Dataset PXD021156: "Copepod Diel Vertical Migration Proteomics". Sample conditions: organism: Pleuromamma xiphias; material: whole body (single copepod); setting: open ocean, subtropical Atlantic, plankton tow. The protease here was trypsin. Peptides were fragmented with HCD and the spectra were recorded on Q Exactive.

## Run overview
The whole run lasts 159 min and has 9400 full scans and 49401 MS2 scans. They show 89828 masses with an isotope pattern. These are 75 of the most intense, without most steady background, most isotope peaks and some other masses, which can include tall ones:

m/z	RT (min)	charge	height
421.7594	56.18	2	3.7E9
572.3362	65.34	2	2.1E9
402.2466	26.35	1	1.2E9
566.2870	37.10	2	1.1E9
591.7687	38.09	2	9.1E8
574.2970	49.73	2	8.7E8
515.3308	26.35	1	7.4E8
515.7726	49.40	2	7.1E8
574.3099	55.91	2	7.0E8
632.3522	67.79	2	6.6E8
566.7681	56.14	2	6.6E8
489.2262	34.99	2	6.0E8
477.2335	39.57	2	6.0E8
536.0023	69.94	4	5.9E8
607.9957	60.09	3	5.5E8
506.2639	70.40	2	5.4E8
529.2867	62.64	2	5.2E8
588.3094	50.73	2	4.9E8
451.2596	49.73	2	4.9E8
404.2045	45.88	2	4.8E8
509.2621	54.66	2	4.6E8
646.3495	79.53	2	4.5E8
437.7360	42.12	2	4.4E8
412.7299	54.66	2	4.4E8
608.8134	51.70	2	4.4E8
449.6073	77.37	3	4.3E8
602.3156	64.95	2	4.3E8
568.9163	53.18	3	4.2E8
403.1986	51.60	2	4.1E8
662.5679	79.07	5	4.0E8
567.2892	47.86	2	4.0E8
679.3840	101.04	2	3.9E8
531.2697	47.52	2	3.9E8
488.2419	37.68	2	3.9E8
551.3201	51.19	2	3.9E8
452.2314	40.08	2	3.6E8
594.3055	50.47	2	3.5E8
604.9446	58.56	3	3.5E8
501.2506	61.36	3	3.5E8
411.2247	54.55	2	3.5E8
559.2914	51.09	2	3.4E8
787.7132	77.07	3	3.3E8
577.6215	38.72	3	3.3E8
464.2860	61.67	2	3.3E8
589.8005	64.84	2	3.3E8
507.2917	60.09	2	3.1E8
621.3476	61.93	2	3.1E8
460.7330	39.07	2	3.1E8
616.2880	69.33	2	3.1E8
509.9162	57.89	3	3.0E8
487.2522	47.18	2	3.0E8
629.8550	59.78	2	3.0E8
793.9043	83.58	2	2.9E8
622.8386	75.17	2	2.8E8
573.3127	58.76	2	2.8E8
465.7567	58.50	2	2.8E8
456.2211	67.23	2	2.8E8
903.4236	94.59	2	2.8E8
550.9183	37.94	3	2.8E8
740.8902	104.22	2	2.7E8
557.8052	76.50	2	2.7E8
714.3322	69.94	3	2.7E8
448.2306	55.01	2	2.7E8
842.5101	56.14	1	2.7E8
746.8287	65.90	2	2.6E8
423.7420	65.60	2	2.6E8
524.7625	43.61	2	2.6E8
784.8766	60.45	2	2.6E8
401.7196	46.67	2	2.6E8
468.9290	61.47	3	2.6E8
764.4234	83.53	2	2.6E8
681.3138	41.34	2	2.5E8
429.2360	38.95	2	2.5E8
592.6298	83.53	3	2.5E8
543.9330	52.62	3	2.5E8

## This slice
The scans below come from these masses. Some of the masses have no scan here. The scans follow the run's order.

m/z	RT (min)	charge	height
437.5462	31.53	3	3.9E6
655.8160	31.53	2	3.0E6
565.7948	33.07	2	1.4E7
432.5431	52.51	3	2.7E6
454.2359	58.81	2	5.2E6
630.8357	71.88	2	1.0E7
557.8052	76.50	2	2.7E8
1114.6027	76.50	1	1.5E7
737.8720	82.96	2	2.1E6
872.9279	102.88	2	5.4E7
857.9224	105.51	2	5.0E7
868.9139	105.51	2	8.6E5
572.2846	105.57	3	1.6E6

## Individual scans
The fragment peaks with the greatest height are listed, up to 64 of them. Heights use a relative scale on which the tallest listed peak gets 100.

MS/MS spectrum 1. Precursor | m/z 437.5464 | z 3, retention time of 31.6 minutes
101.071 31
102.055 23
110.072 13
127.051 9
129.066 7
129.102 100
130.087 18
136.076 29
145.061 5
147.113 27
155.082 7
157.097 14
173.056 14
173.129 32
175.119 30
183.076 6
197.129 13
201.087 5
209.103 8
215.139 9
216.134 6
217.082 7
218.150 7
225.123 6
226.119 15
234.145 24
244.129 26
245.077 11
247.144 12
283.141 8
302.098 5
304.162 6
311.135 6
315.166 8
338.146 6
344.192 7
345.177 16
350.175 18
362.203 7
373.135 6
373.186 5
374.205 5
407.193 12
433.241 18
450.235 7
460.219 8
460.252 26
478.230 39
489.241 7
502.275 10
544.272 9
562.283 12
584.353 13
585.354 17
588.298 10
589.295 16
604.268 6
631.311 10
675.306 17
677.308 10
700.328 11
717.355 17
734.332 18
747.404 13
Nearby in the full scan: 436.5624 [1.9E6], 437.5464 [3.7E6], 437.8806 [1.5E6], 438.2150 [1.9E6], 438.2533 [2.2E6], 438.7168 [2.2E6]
Peptide call: KDAYVGDEAQSK
P(correct): 99%
Other possibilities: n/a
Labelled peaks:
y(1): 147.113
y(2): 234.145
y(3): 362.203
y(4): 433.241
y(5): 562.283
y(6): 677.308
y(7): 734.332
b(2): 244.129
b(3): 315.166
b(4): 478.230
y(1)-H2O: 129.102
y(1)-NH3: 130.087
y(3)-H2O: 344.192
y(3)-NH3: 345.177
y(5)-H2O: 544.272
b(2)-H2O: 226.119
b(4)-H2O: 460.219
a(2): 216.134
a(4): 450.235
int GDE: 302.098
int GDEA: 373.135
Imm-Q: 101.071
Imm-E: 102.055
Imm-Y: 136.076

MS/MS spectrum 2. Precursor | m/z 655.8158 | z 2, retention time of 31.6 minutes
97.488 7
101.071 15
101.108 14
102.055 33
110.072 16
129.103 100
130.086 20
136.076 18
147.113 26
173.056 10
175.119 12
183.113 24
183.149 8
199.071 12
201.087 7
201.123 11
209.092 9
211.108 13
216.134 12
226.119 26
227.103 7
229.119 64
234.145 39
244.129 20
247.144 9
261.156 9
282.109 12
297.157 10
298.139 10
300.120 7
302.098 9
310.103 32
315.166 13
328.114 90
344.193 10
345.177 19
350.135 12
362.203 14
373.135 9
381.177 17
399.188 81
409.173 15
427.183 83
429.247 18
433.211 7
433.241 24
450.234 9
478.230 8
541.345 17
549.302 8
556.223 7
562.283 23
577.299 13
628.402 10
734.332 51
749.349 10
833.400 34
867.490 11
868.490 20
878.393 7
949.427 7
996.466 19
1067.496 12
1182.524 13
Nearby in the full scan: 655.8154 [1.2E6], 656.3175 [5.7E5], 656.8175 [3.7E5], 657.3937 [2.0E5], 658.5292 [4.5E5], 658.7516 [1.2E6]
Same neutral mass as scan 1, in a different charge state and at about the same time. Recurring here: that scan's b(3), b(4), y(1), y(2), y(3), y(4), y(5) and y(7).
Peptide call: KDAYVGDEAQSK
P(correct): 99%
Other possibilities: n/a
Labelled peaks:
y(1): 147.113
y(2): 234.145
y(3): 362.203
y(4): 433.241
y(5): 562.283
y(7): 734.332
y(8): 833.400
y(9): 996.466
y(10): 1067.496
y(11): 1182.524
b(2): 244.129
b(3): 315.166
b(4): 478.230
b(5): 577.299
b(7): 749.349
b(8): 878.393
b(9): 949.427
y(1)-H2O: 129.103
y(1)-NH3: 130.086
y(3)-H2O: 344.193
y(3)-NH3: 345.177
b(2)-H2O: 226.119
b(2)-NH3: 227.103
b(3)-H2O: 297.157
b(3)-NH3: 298.139
a(1): 101.108
a(2): 216.134
a(4): 450.234
a(5): 549.302
int GDE: 302.098
int DAY: 350.135
int GDEA: 373.135
Imm-Q: 101.071
Imm-E: 102.055
Imm-Y: 136.076

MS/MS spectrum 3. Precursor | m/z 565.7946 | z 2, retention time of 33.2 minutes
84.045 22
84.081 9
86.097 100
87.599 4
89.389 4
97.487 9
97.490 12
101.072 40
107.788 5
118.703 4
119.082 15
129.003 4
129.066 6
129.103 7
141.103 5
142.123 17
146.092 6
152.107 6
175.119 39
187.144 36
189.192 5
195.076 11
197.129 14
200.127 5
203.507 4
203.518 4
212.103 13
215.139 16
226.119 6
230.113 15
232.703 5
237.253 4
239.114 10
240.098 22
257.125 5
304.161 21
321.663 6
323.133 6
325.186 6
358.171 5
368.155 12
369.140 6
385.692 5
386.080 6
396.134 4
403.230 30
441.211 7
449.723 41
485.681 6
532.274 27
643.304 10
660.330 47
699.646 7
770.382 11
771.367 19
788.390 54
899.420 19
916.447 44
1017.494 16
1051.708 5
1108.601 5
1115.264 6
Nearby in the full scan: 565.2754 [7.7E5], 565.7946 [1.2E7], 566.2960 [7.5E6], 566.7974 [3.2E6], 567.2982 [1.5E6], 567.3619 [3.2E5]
Peptide call: ITQQQEVER
P(correct): 99%
Other possibilities: n/a
Labelled peaks:
y(1): 175.119
y(2): 304.161
y(3): 403.230
y(4): 532.274
y(5): 660.330
y(6): 788.390
y(7): 916.447
y(8): 1017.494
b(2): 215.139
y(5)-NH3: 643.304
y(5)-H2O++: 321.663
y(6)-H2O: 770.382
y(6)-NH3: 771.367
y(6)-H2O++: 385.692
y(7)-NH3: 899.420
y(7)-H2O++: 449.723
b(2)-H2O: 197.129
b(3)-H2O: 325.186
a(2): 187.144
int TQ-H2O: 212.103
int TQ: 230.113
int QQ: 257.125
int TQQ: 358.171
Imm-E-H2O: 84.045
Imm-L/I: 86.097
Imm-Q: 101.072

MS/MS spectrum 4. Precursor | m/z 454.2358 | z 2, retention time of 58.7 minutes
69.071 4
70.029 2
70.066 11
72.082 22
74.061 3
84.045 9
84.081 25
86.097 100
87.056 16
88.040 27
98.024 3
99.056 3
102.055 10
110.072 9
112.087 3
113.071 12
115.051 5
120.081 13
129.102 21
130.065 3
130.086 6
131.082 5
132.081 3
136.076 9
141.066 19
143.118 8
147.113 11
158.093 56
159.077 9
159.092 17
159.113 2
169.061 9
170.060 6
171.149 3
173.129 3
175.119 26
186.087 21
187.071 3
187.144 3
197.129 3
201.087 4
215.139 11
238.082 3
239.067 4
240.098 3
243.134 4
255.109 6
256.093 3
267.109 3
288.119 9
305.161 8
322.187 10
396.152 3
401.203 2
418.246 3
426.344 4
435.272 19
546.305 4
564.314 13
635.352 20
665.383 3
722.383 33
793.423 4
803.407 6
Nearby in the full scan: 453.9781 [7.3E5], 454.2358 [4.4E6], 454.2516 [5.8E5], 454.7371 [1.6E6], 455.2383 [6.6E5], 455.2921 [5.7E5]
Peptide call: NASAELFR
P(correct): 99%
Other possibilities: n/a
Labelled peaks:
y(1): 175.119
y(2): 322.187
y(3): 435.272
y(4): 564.314
y(5): 635.352
y(6): 722.383
y(7): 793.423
b(2): 186.087
y(2)-NH3: 305.161
y(3)-NH3: 418.246
y(4)-H2O: 546.305
b(2)-NH3: 169.061
b(3)-H2O: 255.109
b(3)-NH3: 256.093
a(1): 87.056
a(2): 158.093
int AS-CO: 131.082
int AS-H2O: 141.066
int AS: 159.077
int AE: 201.087
int EL-CO: 215.139
int EL: 243.134
int SAE: 288.119
int SAEL: 401.203
Imm-E-H2O: 84.045
Imm-L/I: 86.097
Imm-E: 102.055
Imm-R-NH3: 112.087
Imm-F: 120.081

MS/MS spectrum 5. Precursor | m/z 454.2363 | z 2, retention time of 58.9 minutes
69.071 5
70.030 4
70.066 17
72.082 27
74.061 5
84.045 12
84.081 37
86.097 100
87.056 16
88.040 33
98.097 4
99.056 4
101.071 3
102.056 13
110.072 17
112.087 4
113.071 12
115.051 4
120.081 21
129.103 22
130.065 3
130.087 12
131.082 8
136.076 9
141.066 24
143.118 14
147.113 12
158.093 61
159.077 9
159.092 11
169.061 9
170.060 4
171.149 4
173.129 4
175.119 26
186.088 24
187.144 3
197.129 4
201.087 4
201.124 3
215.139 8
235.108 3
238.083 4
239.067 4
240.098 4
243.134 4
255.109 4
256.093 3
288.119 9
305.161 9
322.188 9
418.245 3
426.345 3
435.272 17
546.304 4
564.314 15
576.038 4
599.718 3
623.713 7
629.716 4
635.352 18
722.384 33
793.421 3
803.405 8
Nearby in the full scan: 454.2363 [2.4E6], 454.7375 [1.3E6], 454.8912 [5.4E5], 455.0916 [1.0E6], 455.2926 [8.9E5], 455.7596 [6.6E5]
The same precursor as scan 4 and at about the same time. The peaks in common include that scan's b(2), y(1), y(2), y(3), y(4), y(5), y(6) and y(7).
Peptide call: NASAELFR
P(correct): 99%
Other possibilities: n/a
Labelled peaks:
y(1): 175.119
y(2): 322.188
y(3): 435.272
y(4): 564.314
y(5): 635.352
y(6): 722.384
y(7): 793.421
b(2): 186.088
y(2)-NH3: 305.161
y(3)-NH3: 418.245
y(4)-H2O: 546.304
b(2)-NH3: 169.061
b(3)-H2O: 255.109
b(3)-NH3: 256.093
a(1): 87.056
a(2): 158.093
int AS-CO: 131.082
int AS-H2O: 141.066
int AS: 159.077
int AE: 201.087
int EL-CO: 215.139
int EL: 243.134
int SAE: 288.119
Imm-E-H2O: 84.045
Imm-L/I: 86.097
Imm-E: 102.056
Imm-R-NH3: 112.087
Imm-F: 120.081

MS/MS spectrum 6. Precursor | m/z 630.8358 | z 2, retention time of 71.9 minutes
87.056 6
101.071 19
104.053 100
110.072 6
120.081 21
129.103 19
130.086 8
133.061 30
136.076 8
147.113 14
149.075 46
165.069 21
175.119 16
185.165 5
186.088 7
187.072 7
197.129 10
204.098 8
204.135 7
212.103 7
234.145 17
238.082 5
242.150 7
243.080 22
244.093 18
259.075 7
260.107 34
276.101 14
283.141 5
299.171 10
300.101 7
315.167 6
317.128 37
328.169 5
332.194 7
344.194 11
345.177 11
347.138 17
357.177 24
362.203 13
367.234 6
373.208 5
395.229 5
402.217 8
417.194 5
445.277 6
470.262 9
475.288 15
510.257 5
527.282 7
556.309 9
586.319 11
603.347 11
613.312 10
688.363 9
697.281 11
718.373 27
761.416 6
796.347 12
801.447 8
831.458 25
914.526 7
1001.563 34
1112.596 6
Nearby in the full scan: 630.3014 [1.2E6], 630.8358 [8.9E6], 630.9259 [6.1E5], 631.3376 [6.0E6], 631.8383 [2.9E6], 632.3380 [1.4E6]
Peptide call: MQGLIDQLQSK
P(correct): 99%
Other possibilities: n/a
Labelled peaks:
y(1): 147.113
y(2): 234.145
y(3): 362.203
y(4): 475.288
y(5): 603.347
y(6): 718.373
y(7): 831.458
y(9): 1001.563
b(2): 260.107
b(3): 317.128
y(1)-H2O: 129.103
y(1)-NH3: 130.086
y(3)-H2O: 344.194
y(3)-NH3: 345.177
y(5)-NH3: 586.319
y(10)-NH3: 1112.596
y(10)-H2O++: 556.309
b(2)-NH3: 243.080
b(3)-NH3: 300.101
int QG: 186.088
int QL: 242.150
int DQ: 244.093
int QGL: 299.171
int IDQ: 357.177
int LIDQ: 470.262
Imm-Q: 101.071
Imm-M: 104.053

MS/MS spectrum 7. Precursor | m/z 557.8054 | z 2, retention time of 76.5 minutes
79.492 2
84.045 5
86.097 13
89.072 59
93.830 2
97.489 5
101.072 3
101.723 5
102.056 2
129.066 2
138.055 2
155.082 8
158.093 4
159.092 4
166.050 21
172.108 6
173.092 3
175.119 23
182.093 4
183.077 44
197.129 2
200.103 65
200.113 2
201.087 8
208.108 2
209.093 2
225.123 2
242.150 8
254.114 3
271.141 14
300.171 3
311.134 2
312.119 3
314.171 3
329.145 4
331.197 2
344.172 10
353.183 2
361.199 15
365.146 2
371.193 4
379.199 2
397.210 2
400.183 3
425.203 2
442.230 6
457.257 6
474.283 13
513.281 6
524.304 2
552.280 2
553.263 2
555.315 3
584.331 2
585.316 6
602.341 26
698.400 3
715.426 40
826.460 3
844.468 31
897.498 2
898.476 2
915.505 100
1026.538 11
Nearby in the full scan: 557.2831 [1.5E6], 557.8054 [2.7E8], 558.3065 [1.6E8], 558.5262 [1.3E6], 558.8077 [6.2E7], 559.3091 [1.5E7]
Peptide call: AQAEIQLWR
P(correct): 99%
Other possibilities: n/a
Labelled peaks:
y(1): 175.119
y(2): 361.199
y(3): 474.283
y(4): 602.341
y(5): 715.426
y(6): 844.468
y(7): 915.505
b(2): 200.103
b(3): 271.141
b(4): 400.183
y(1)-NH3: 158.093
y(2)-NH3: 344.172
y(3)-NH3: 457.257
y(4)-H2O: 584.331
y(4)-NH3: 585.316
y(5)-NH3: 698.400
y(6)-H2O: 826.460
y(7)-H2O: 897.498
y(7)-NH3: 898.476
y(8)-NH3: 1026.538
y(8)-H2O++: 513.281
b(2)-H2O: 182.093
b(2)-NH3: 183.077
b(3)-NH3: 254.114
a(2): 172.108
int AE-CO: 173.092
int AE: 201.087
int IQ: 242.150
int LW: 300.171
int QAE-H2O: 311.134
int AEI: 314.171
int QAE: 329.145
int EIQ-H2O: 353.183
int EIQ: 371.193
int QAEI: 442.230
Imm-E-H2O: 84.045
Imm-L/I: 86.097
Imm-Q: 101.072
Imm-E: 102.056
Imm-W: 159.092

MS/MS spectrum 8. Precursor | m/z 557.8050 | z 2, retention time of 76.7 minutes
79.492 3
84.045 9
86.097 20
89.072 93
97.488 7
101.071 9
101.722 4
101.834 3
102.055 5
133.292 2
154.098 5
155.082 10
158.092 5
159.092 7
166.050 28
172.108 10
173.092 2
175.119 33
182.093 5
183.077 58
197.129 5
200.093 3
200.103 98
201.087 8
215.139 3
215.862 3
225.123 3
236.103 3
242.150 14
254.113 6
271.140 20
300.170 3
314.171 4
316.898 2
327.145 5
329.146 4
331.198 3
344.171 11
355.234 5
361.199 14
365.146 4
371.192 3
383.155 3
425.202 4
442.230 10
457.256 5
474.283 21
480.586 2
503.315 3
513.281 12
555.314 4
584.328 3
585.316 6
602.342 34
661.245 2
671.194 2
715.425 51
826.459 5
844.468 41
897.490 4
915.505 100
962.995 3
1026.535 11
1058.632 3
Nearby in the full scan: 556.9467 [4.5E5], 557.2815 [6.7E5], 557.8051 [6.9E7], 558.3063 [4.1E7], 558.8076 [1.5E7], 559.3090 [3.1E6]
The same precursor as scan 7 and at about the same time. Shared peaks include scan 7's b(3), y(1), y(2), y(3), y(4), y(5), y(6) and y(7).
Peptide call: AQAEIQLWR
P(correct): 99%
Other possibilities: n/a
Labelled peaks:
y(1): 175.119
y(2): 361.199
y(3): 474.283
y(4): 602.342
y(5): 715.425
y(6): 844.468
y(7): 915.505
b(2): 200.103
b(3): 271.140
y(1)-NH3: 158.092
y(2)-NH3: 344.171
y(3)-NH3: 457.256
y(4)-H2O: 584.328
y(4)-NH3: 585.316
y(6)-H2O: 826.459
y(7)-H2O: 897.490
y(8)-NH3: 1026.535
y(8)-H2O++: 513.281
b(2)-H2O: 182.093
b(2)-NH3: 183.077
b(3)-NH3: 254.113
b(4)-NH3: 383.155
a(2): 172.108
int AE-CO: 173.092
int AE: 201.087
int IQ: 242.150
int LW: 300.170
int AEI: 314.171
int QAE: 329.146
int IQL: 355.234
int EIQ: 371.192
int QAEI: 442.230
Imm-E-H2O: 84.045
Imm-L/I: 86.097
Imm-Q: 101.071
Imm-E: 102.055
Imm-W: 159.092

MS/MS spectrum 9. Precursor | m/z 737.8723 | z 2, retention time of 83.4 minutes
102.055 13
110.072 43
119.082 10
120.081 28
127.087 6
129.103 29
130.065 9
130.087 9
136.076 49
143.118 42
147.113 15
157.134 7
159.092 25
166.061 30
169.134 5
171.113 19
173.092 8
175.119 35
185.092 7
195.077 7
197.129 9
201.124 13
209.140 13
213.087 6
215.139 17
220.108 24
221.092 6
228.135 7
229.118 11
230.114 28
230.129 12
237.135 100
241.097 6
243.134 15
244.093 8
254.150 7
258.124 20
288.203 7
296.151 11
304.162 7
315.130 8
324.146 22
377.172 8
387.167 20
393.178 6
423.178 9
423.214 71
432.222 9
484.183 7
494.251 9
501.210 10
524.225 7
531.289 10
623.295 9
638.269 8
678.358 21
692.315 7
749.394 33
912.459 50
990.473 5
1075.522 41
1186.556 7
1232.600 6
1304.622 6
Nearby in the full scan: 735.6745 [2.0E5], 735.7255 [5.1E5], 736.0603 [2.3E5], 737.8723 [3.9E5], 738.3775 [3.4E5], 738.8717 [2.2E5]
Peptide call: GITQYYAFVQER
P(correct): 99%
Other possibilities: n/a
Labelled peaks:
y(1): 175.119
y(2): 304.162
y(3): 432.222
y(4): 531.289
y(5): 678.358
y(6): 749.394
y(7): 912.459
y(8): 1075.522
y(10): 1304.622
b(2): 171.113
y(9)-NH3: 1186.556
b(3)-H2O: 254.150
a(2): 143.118
int TQY: 393.178
Imm-E: 102.055
Imm-F: 120.081
Imm-Y: 136.076

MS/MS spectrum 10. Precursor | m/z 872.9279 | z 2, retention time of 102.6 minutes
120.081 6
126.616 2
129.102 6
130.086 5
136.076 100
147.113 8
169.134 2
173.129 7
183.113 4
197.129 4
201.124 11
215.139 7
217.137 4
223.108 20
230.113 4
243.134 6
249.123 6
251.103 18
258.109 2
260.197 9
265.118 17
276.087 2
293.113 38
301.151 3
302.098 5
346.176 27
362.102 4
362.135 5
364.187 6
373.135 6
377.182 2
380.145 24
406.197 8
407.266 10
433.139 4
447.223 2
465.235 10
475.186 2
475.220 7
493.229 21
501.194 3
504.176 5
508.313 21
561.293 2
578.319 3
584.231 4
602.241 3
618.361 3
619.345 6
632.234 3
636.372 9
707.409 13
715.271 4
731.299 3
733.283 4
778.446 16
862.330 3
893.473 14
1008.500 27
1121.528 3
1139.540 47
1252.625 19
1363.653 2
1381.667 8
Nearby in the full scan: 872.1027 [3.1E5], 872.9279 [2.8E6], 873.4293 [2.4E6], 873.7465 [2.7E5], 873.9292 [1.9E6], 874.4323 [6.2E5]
Peptide call: no reliable match

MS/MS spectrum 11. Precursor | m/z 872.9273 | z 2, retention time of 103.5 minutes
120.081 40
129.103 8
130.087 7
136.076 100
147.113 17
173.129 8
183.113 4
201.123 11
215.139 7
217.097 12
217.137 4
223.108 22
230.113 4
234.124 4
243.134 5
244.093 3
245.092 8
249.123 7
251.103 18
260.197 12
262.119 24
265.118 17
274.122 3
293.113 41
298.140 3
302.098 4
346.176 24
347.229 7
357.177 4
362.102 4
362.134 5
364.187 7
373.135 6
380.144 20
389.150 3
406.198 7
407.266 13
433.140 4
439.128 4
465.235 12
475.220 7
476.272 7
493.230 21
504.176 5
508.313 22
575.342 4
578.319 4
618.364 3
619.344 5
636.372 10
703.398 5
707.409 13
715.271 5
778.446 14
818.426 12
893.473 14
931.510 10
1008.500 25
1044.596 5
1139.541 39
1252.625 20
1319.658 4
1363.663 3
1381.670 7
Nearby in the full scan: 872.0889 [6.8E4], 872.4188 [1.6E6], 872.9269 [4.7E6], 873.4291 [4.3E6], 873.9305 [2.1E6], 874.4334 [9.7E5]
Peptide call: unassigned

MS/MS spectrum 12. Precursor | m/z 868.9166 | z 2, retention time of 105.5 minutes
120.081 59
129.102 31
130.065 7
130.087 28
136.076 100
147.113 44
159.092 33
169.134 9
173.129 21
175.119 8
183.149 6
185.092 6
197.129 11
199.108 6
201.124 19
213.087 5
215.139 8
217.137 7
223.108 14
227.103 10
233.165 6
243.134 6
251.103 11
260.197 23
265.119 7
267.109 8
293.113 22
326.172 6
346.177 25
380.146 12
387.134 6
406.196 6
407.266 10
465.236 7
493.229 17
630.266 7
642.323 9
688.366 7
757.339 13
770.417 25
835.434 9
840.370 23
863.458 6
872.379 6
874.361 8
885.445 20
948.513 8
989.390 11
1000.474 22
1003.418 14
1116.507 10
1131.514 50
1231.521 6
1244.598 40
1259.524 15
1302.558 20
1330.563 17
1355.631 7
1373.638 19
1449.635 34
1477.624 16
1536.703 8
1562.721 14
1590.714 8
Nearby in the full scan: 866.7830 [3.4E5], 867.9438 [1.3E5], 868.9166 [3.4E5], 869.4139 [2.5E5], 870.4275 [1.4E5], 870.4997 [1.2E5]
Peptide call: LSYEIMDDAAQAFLK plus a sodium ion in place of a proton (+21.982 Da), site not determined
P(correct): 90%
Other possibilities: n/a
Labelled peaks:
y(1): 147.113
y(2): 260.197
y(3): 407.266
y(8): 863.458
y(9): 1000.474
y(10): 1131.514
y(11): 1244.598
y(12): 1373.638
y(13): 1536.703
b(2): 201.124
b(4): 493.229
b(7): 874.361
b(8): 989.390
b(11): 1259.524
b(12): 1330.563
b(13): 1477.624
b(14): 1590.714
y(1)-H2O: 129.102
y(1)-NH3: 130.087
y(12)-H2O: 1355.631
b(3)-H2O: 346.177
a(2): 173.129
a(4): 465.236
a(11): 1231.521
a(12): 1302.558
a(13): 1449.635
a(14): 1562.721
int EI-CO: 215.139
int SY-CO: 223.108
int EI: 243.134
int SY: 251.103
int YE-CO: 265.119
int YE: 293.113
int SYE: 380.146
int YEI: 406.196
Imm-F: 120.081
Imm-Y: 136.076

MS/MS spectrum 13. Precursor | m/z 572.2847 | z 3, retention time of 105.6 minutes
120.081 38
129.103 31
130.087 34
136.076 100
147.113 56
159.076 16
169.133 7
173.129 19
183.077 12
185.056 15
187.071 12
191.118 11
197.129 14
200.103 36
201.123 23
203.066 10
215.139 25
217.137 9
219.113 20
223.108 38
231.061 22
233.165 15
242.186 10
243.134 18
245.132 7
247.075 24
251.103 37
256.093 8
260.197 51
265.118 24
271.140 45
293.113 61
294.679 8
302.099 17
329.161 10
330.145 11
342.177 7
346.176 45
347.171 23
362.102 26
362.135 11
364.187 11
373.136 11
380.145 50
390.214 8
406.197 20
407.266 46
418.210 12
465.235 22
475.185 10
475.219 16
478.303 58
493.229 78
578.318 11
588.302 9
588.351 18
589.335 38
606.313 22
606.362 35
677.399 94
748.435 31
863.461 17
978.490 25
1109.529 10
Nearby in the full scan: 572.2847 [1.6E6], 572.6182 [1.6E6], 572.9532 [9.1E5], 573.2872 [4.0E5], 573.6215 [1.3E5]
Against scan 12, the neutral mass is about 21.99 Da lighter. The peaks in common include scan 12's b(2), b(4), y(1), y(2), y(3) and y(8). Moved by the same mass: scan 12's y(9) to 978.490, y(10) to 1109.529.
Peptide call: LSYEIMDDAAQAFLK
P(correct): 99%
Other possibilities: n/a
Labelled peaks:
y(1): 147.113
y(2): 260.197
y(3): 407.266
y(4): 478.303
y(5): 606.362
y(6): 677.399
y(7): 748.435
y(8): 863.461
y(9): 978.490
y(10): 1109.529
b(2): 201.123
b(3): 364.187
b(4): 493.229
b(5): 606.313
y(1)-H2O: 129.103
y(1)-NH3: 130.087
y(2)-H2O: 242.186
y(5)-NH3: 589.335
b(3)-H2O: 346.176
b(4)-H2O: 475.219
b(5)-H2O: 588.302
a(2): 173.129
a(4): 465.235
a(5): 578.318
int DA-CO: 159.076
int DA: 187.071
int AF-CO: 191.118
int AQ: 200.103
int DD-CO: 203.066
int EI-CO: 215.139
int IM-CO: 217.137
int AF: 219.113
int SY-CO: 223.108
int DD: 231.061
int EI: 243.134
int IM: 245.132
int MD: 247.075
int SY: 251.103
int YE-CO: 265.118
int AAQ: 271.140
int YE: 293.113
int DDA: 302.099
int AAQA: 342.177
int QAF: 347.171
int MDD: 362.102
int SYE-H2O: 362.135
int DDAA: 373.136
int SYE: 380.145
int YEI: 406.197
int AQAF: 418.210
int IMDD: 475.185
Imm-F: 120.081
Imm-Y: 136.076

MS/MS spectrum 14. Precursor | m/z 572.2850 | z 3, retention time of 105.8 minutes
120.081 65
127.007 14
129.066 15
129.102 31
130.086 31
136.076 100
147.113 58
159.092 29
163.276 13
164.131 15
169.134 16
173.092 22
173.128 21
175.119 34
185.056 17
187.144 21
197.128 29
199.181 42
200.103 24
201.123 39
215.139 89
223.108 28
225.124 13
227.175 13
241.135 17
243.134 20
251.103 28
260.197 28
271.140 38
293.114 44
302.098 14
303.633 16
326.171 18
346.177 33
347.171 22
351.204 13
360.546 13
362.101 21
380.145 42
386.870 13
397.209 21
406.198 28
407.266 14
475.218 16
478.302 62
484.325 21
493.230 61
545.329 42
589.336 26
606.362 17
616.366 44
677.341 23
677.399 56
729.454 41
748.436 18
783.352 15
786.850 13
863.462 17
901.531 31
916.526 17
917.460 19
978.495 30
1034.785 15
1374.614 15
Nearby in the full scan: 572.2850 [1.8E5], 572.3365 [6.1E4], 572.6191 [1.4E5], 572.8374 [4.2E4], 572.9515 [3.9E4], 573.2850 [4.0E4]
The same precursor as scan 13 and at about the same time. Recurring here: scan 13's y(2), y(3), y(4), y(5), y(6), y(7), y(8) and y(9).
Peptide call: LSYEIMDDAAQAFLK
P(correct): 99%
Other possibilities: n/a
Labelled peaks:
y(1): 147.113
y(2): 260.197
y(3): 407.266
y(4): 478.302
y(5): 606.362
y(6): 677.399
y(7): 748.436
y(8): 863.462
y(9): 978.495
b(2): 201.123
b(4): 493.230
y(1)-H2O: 129.102
y(1)-NH3: 130.086
y(5)-NH3: 589.336
b(3)-H2O: 346.177
b(4)-H2O: 475.218
a(2): 173.128
int AAQ: 271.140
int DDA: 302.098
int QAF: 347.171
int MDD: 362.101
int SYE: 380.145
int YEI: 406.198
Imm-F: 120.081
Imm-Y: 136.076

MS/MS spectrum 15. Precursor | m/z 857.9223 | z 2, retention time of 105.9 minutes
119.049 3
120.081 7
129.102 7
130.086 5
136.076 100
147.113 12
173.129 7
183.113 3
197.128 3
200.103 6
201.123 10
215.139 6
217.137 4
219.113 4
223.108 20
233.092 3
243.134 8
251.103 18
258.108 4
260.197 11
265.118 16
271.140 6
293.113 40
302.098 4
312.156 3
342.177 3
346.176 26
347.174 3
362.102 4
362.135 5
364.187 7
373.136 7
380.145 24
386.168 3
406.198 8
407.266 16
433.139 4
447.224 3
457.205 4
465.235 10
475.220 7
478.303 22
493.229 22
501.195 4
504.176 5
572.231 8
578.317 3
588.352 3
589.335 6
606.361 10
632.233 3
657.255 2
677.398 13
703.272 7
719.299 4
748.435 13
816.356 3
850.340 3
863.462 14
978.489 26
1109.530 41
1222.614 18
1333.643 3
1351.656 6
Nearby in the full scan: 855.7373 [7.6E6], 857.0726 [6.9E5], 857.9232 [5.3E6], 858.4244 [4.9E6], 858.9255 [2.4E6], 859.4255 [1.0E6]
The same neutral mass as scan 13, in a different charge state and at about the same time. The peaks in common include that scan's y(3), y(4), y(5), y(6), y(7), y(8), y(9) and y(10).
Peptide call: LSYEIMDDAAQAFLK
P(correct): 99%
Other possibilities: n/a
Labelled peaks:
y(1): 147.113
y(2): 260.197
y(3): 407.266
y(4): 478.303
y(5): 606.361
y(6): 677.398
y(7): 748.435
y(8): 863.462
y(9): 978.489
y(10): 1109.530
y(11): 1222.614
y(12): 1351.656
b(2): 201.123
b(3): 364.187
b(4): 493.229
y(1)-H2O: 129.102
y(1)-NH3: 130.086
y(5)-NH3: 589.335
y(12)-H2O: 1333.643
b(2)-H2O: 183.113
b(3)-H2O: 346.176
b(4)-H2O: 475.220
a(2): 173.129
a(4): 465.235
int AQ: 200.103
int EI-CO: 215.139
int AF: 219.113
int SY-CO: 223.108
int SY-H2O: 233.092
int EI: 243.134
int SY: 251.103
int DAA: 258.108
int YE-CO: 265.118
int AAQ: 271.140
int YE: 293.113
int DDA: 302.098
int AAQA: 342.177
int QAF: 347.174
int MDD: 362.102
int SYE-H2O: 362.135
int DDAA: 373.136
int SYE: 380.145
int DAAQ: 386.168
int YEI: 406.198
int MDDA: 433.139
Imm-F: 120.081
Imm-Y: 136.076

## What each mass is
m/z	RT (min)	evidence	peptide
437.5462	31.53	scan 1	KDAYVGDEAQSK
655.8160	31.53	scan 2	KDAYVGDEAQSK
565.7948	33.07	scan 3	ITQQQEVER
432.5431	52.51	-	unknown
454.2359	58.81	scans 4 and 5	NASAELFR
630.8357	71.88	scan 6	MQGLIDQLQSK
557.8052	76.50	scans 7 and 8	AQAEIQLWR
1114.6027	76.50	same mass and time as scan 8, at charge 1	AQAEIQLWR
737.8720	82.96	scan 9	GITQYYAFVQER
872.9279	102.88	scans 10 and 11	unknown
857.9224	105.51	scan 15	LSYEIMDDAAQAFLK
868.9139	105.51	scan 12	LSYEIMDDAAQAFLK with a sodium ion in place of a proton (+21.982 Da); the site is not settled
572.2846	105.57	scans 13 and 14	LSYEIMDDAAQAFLK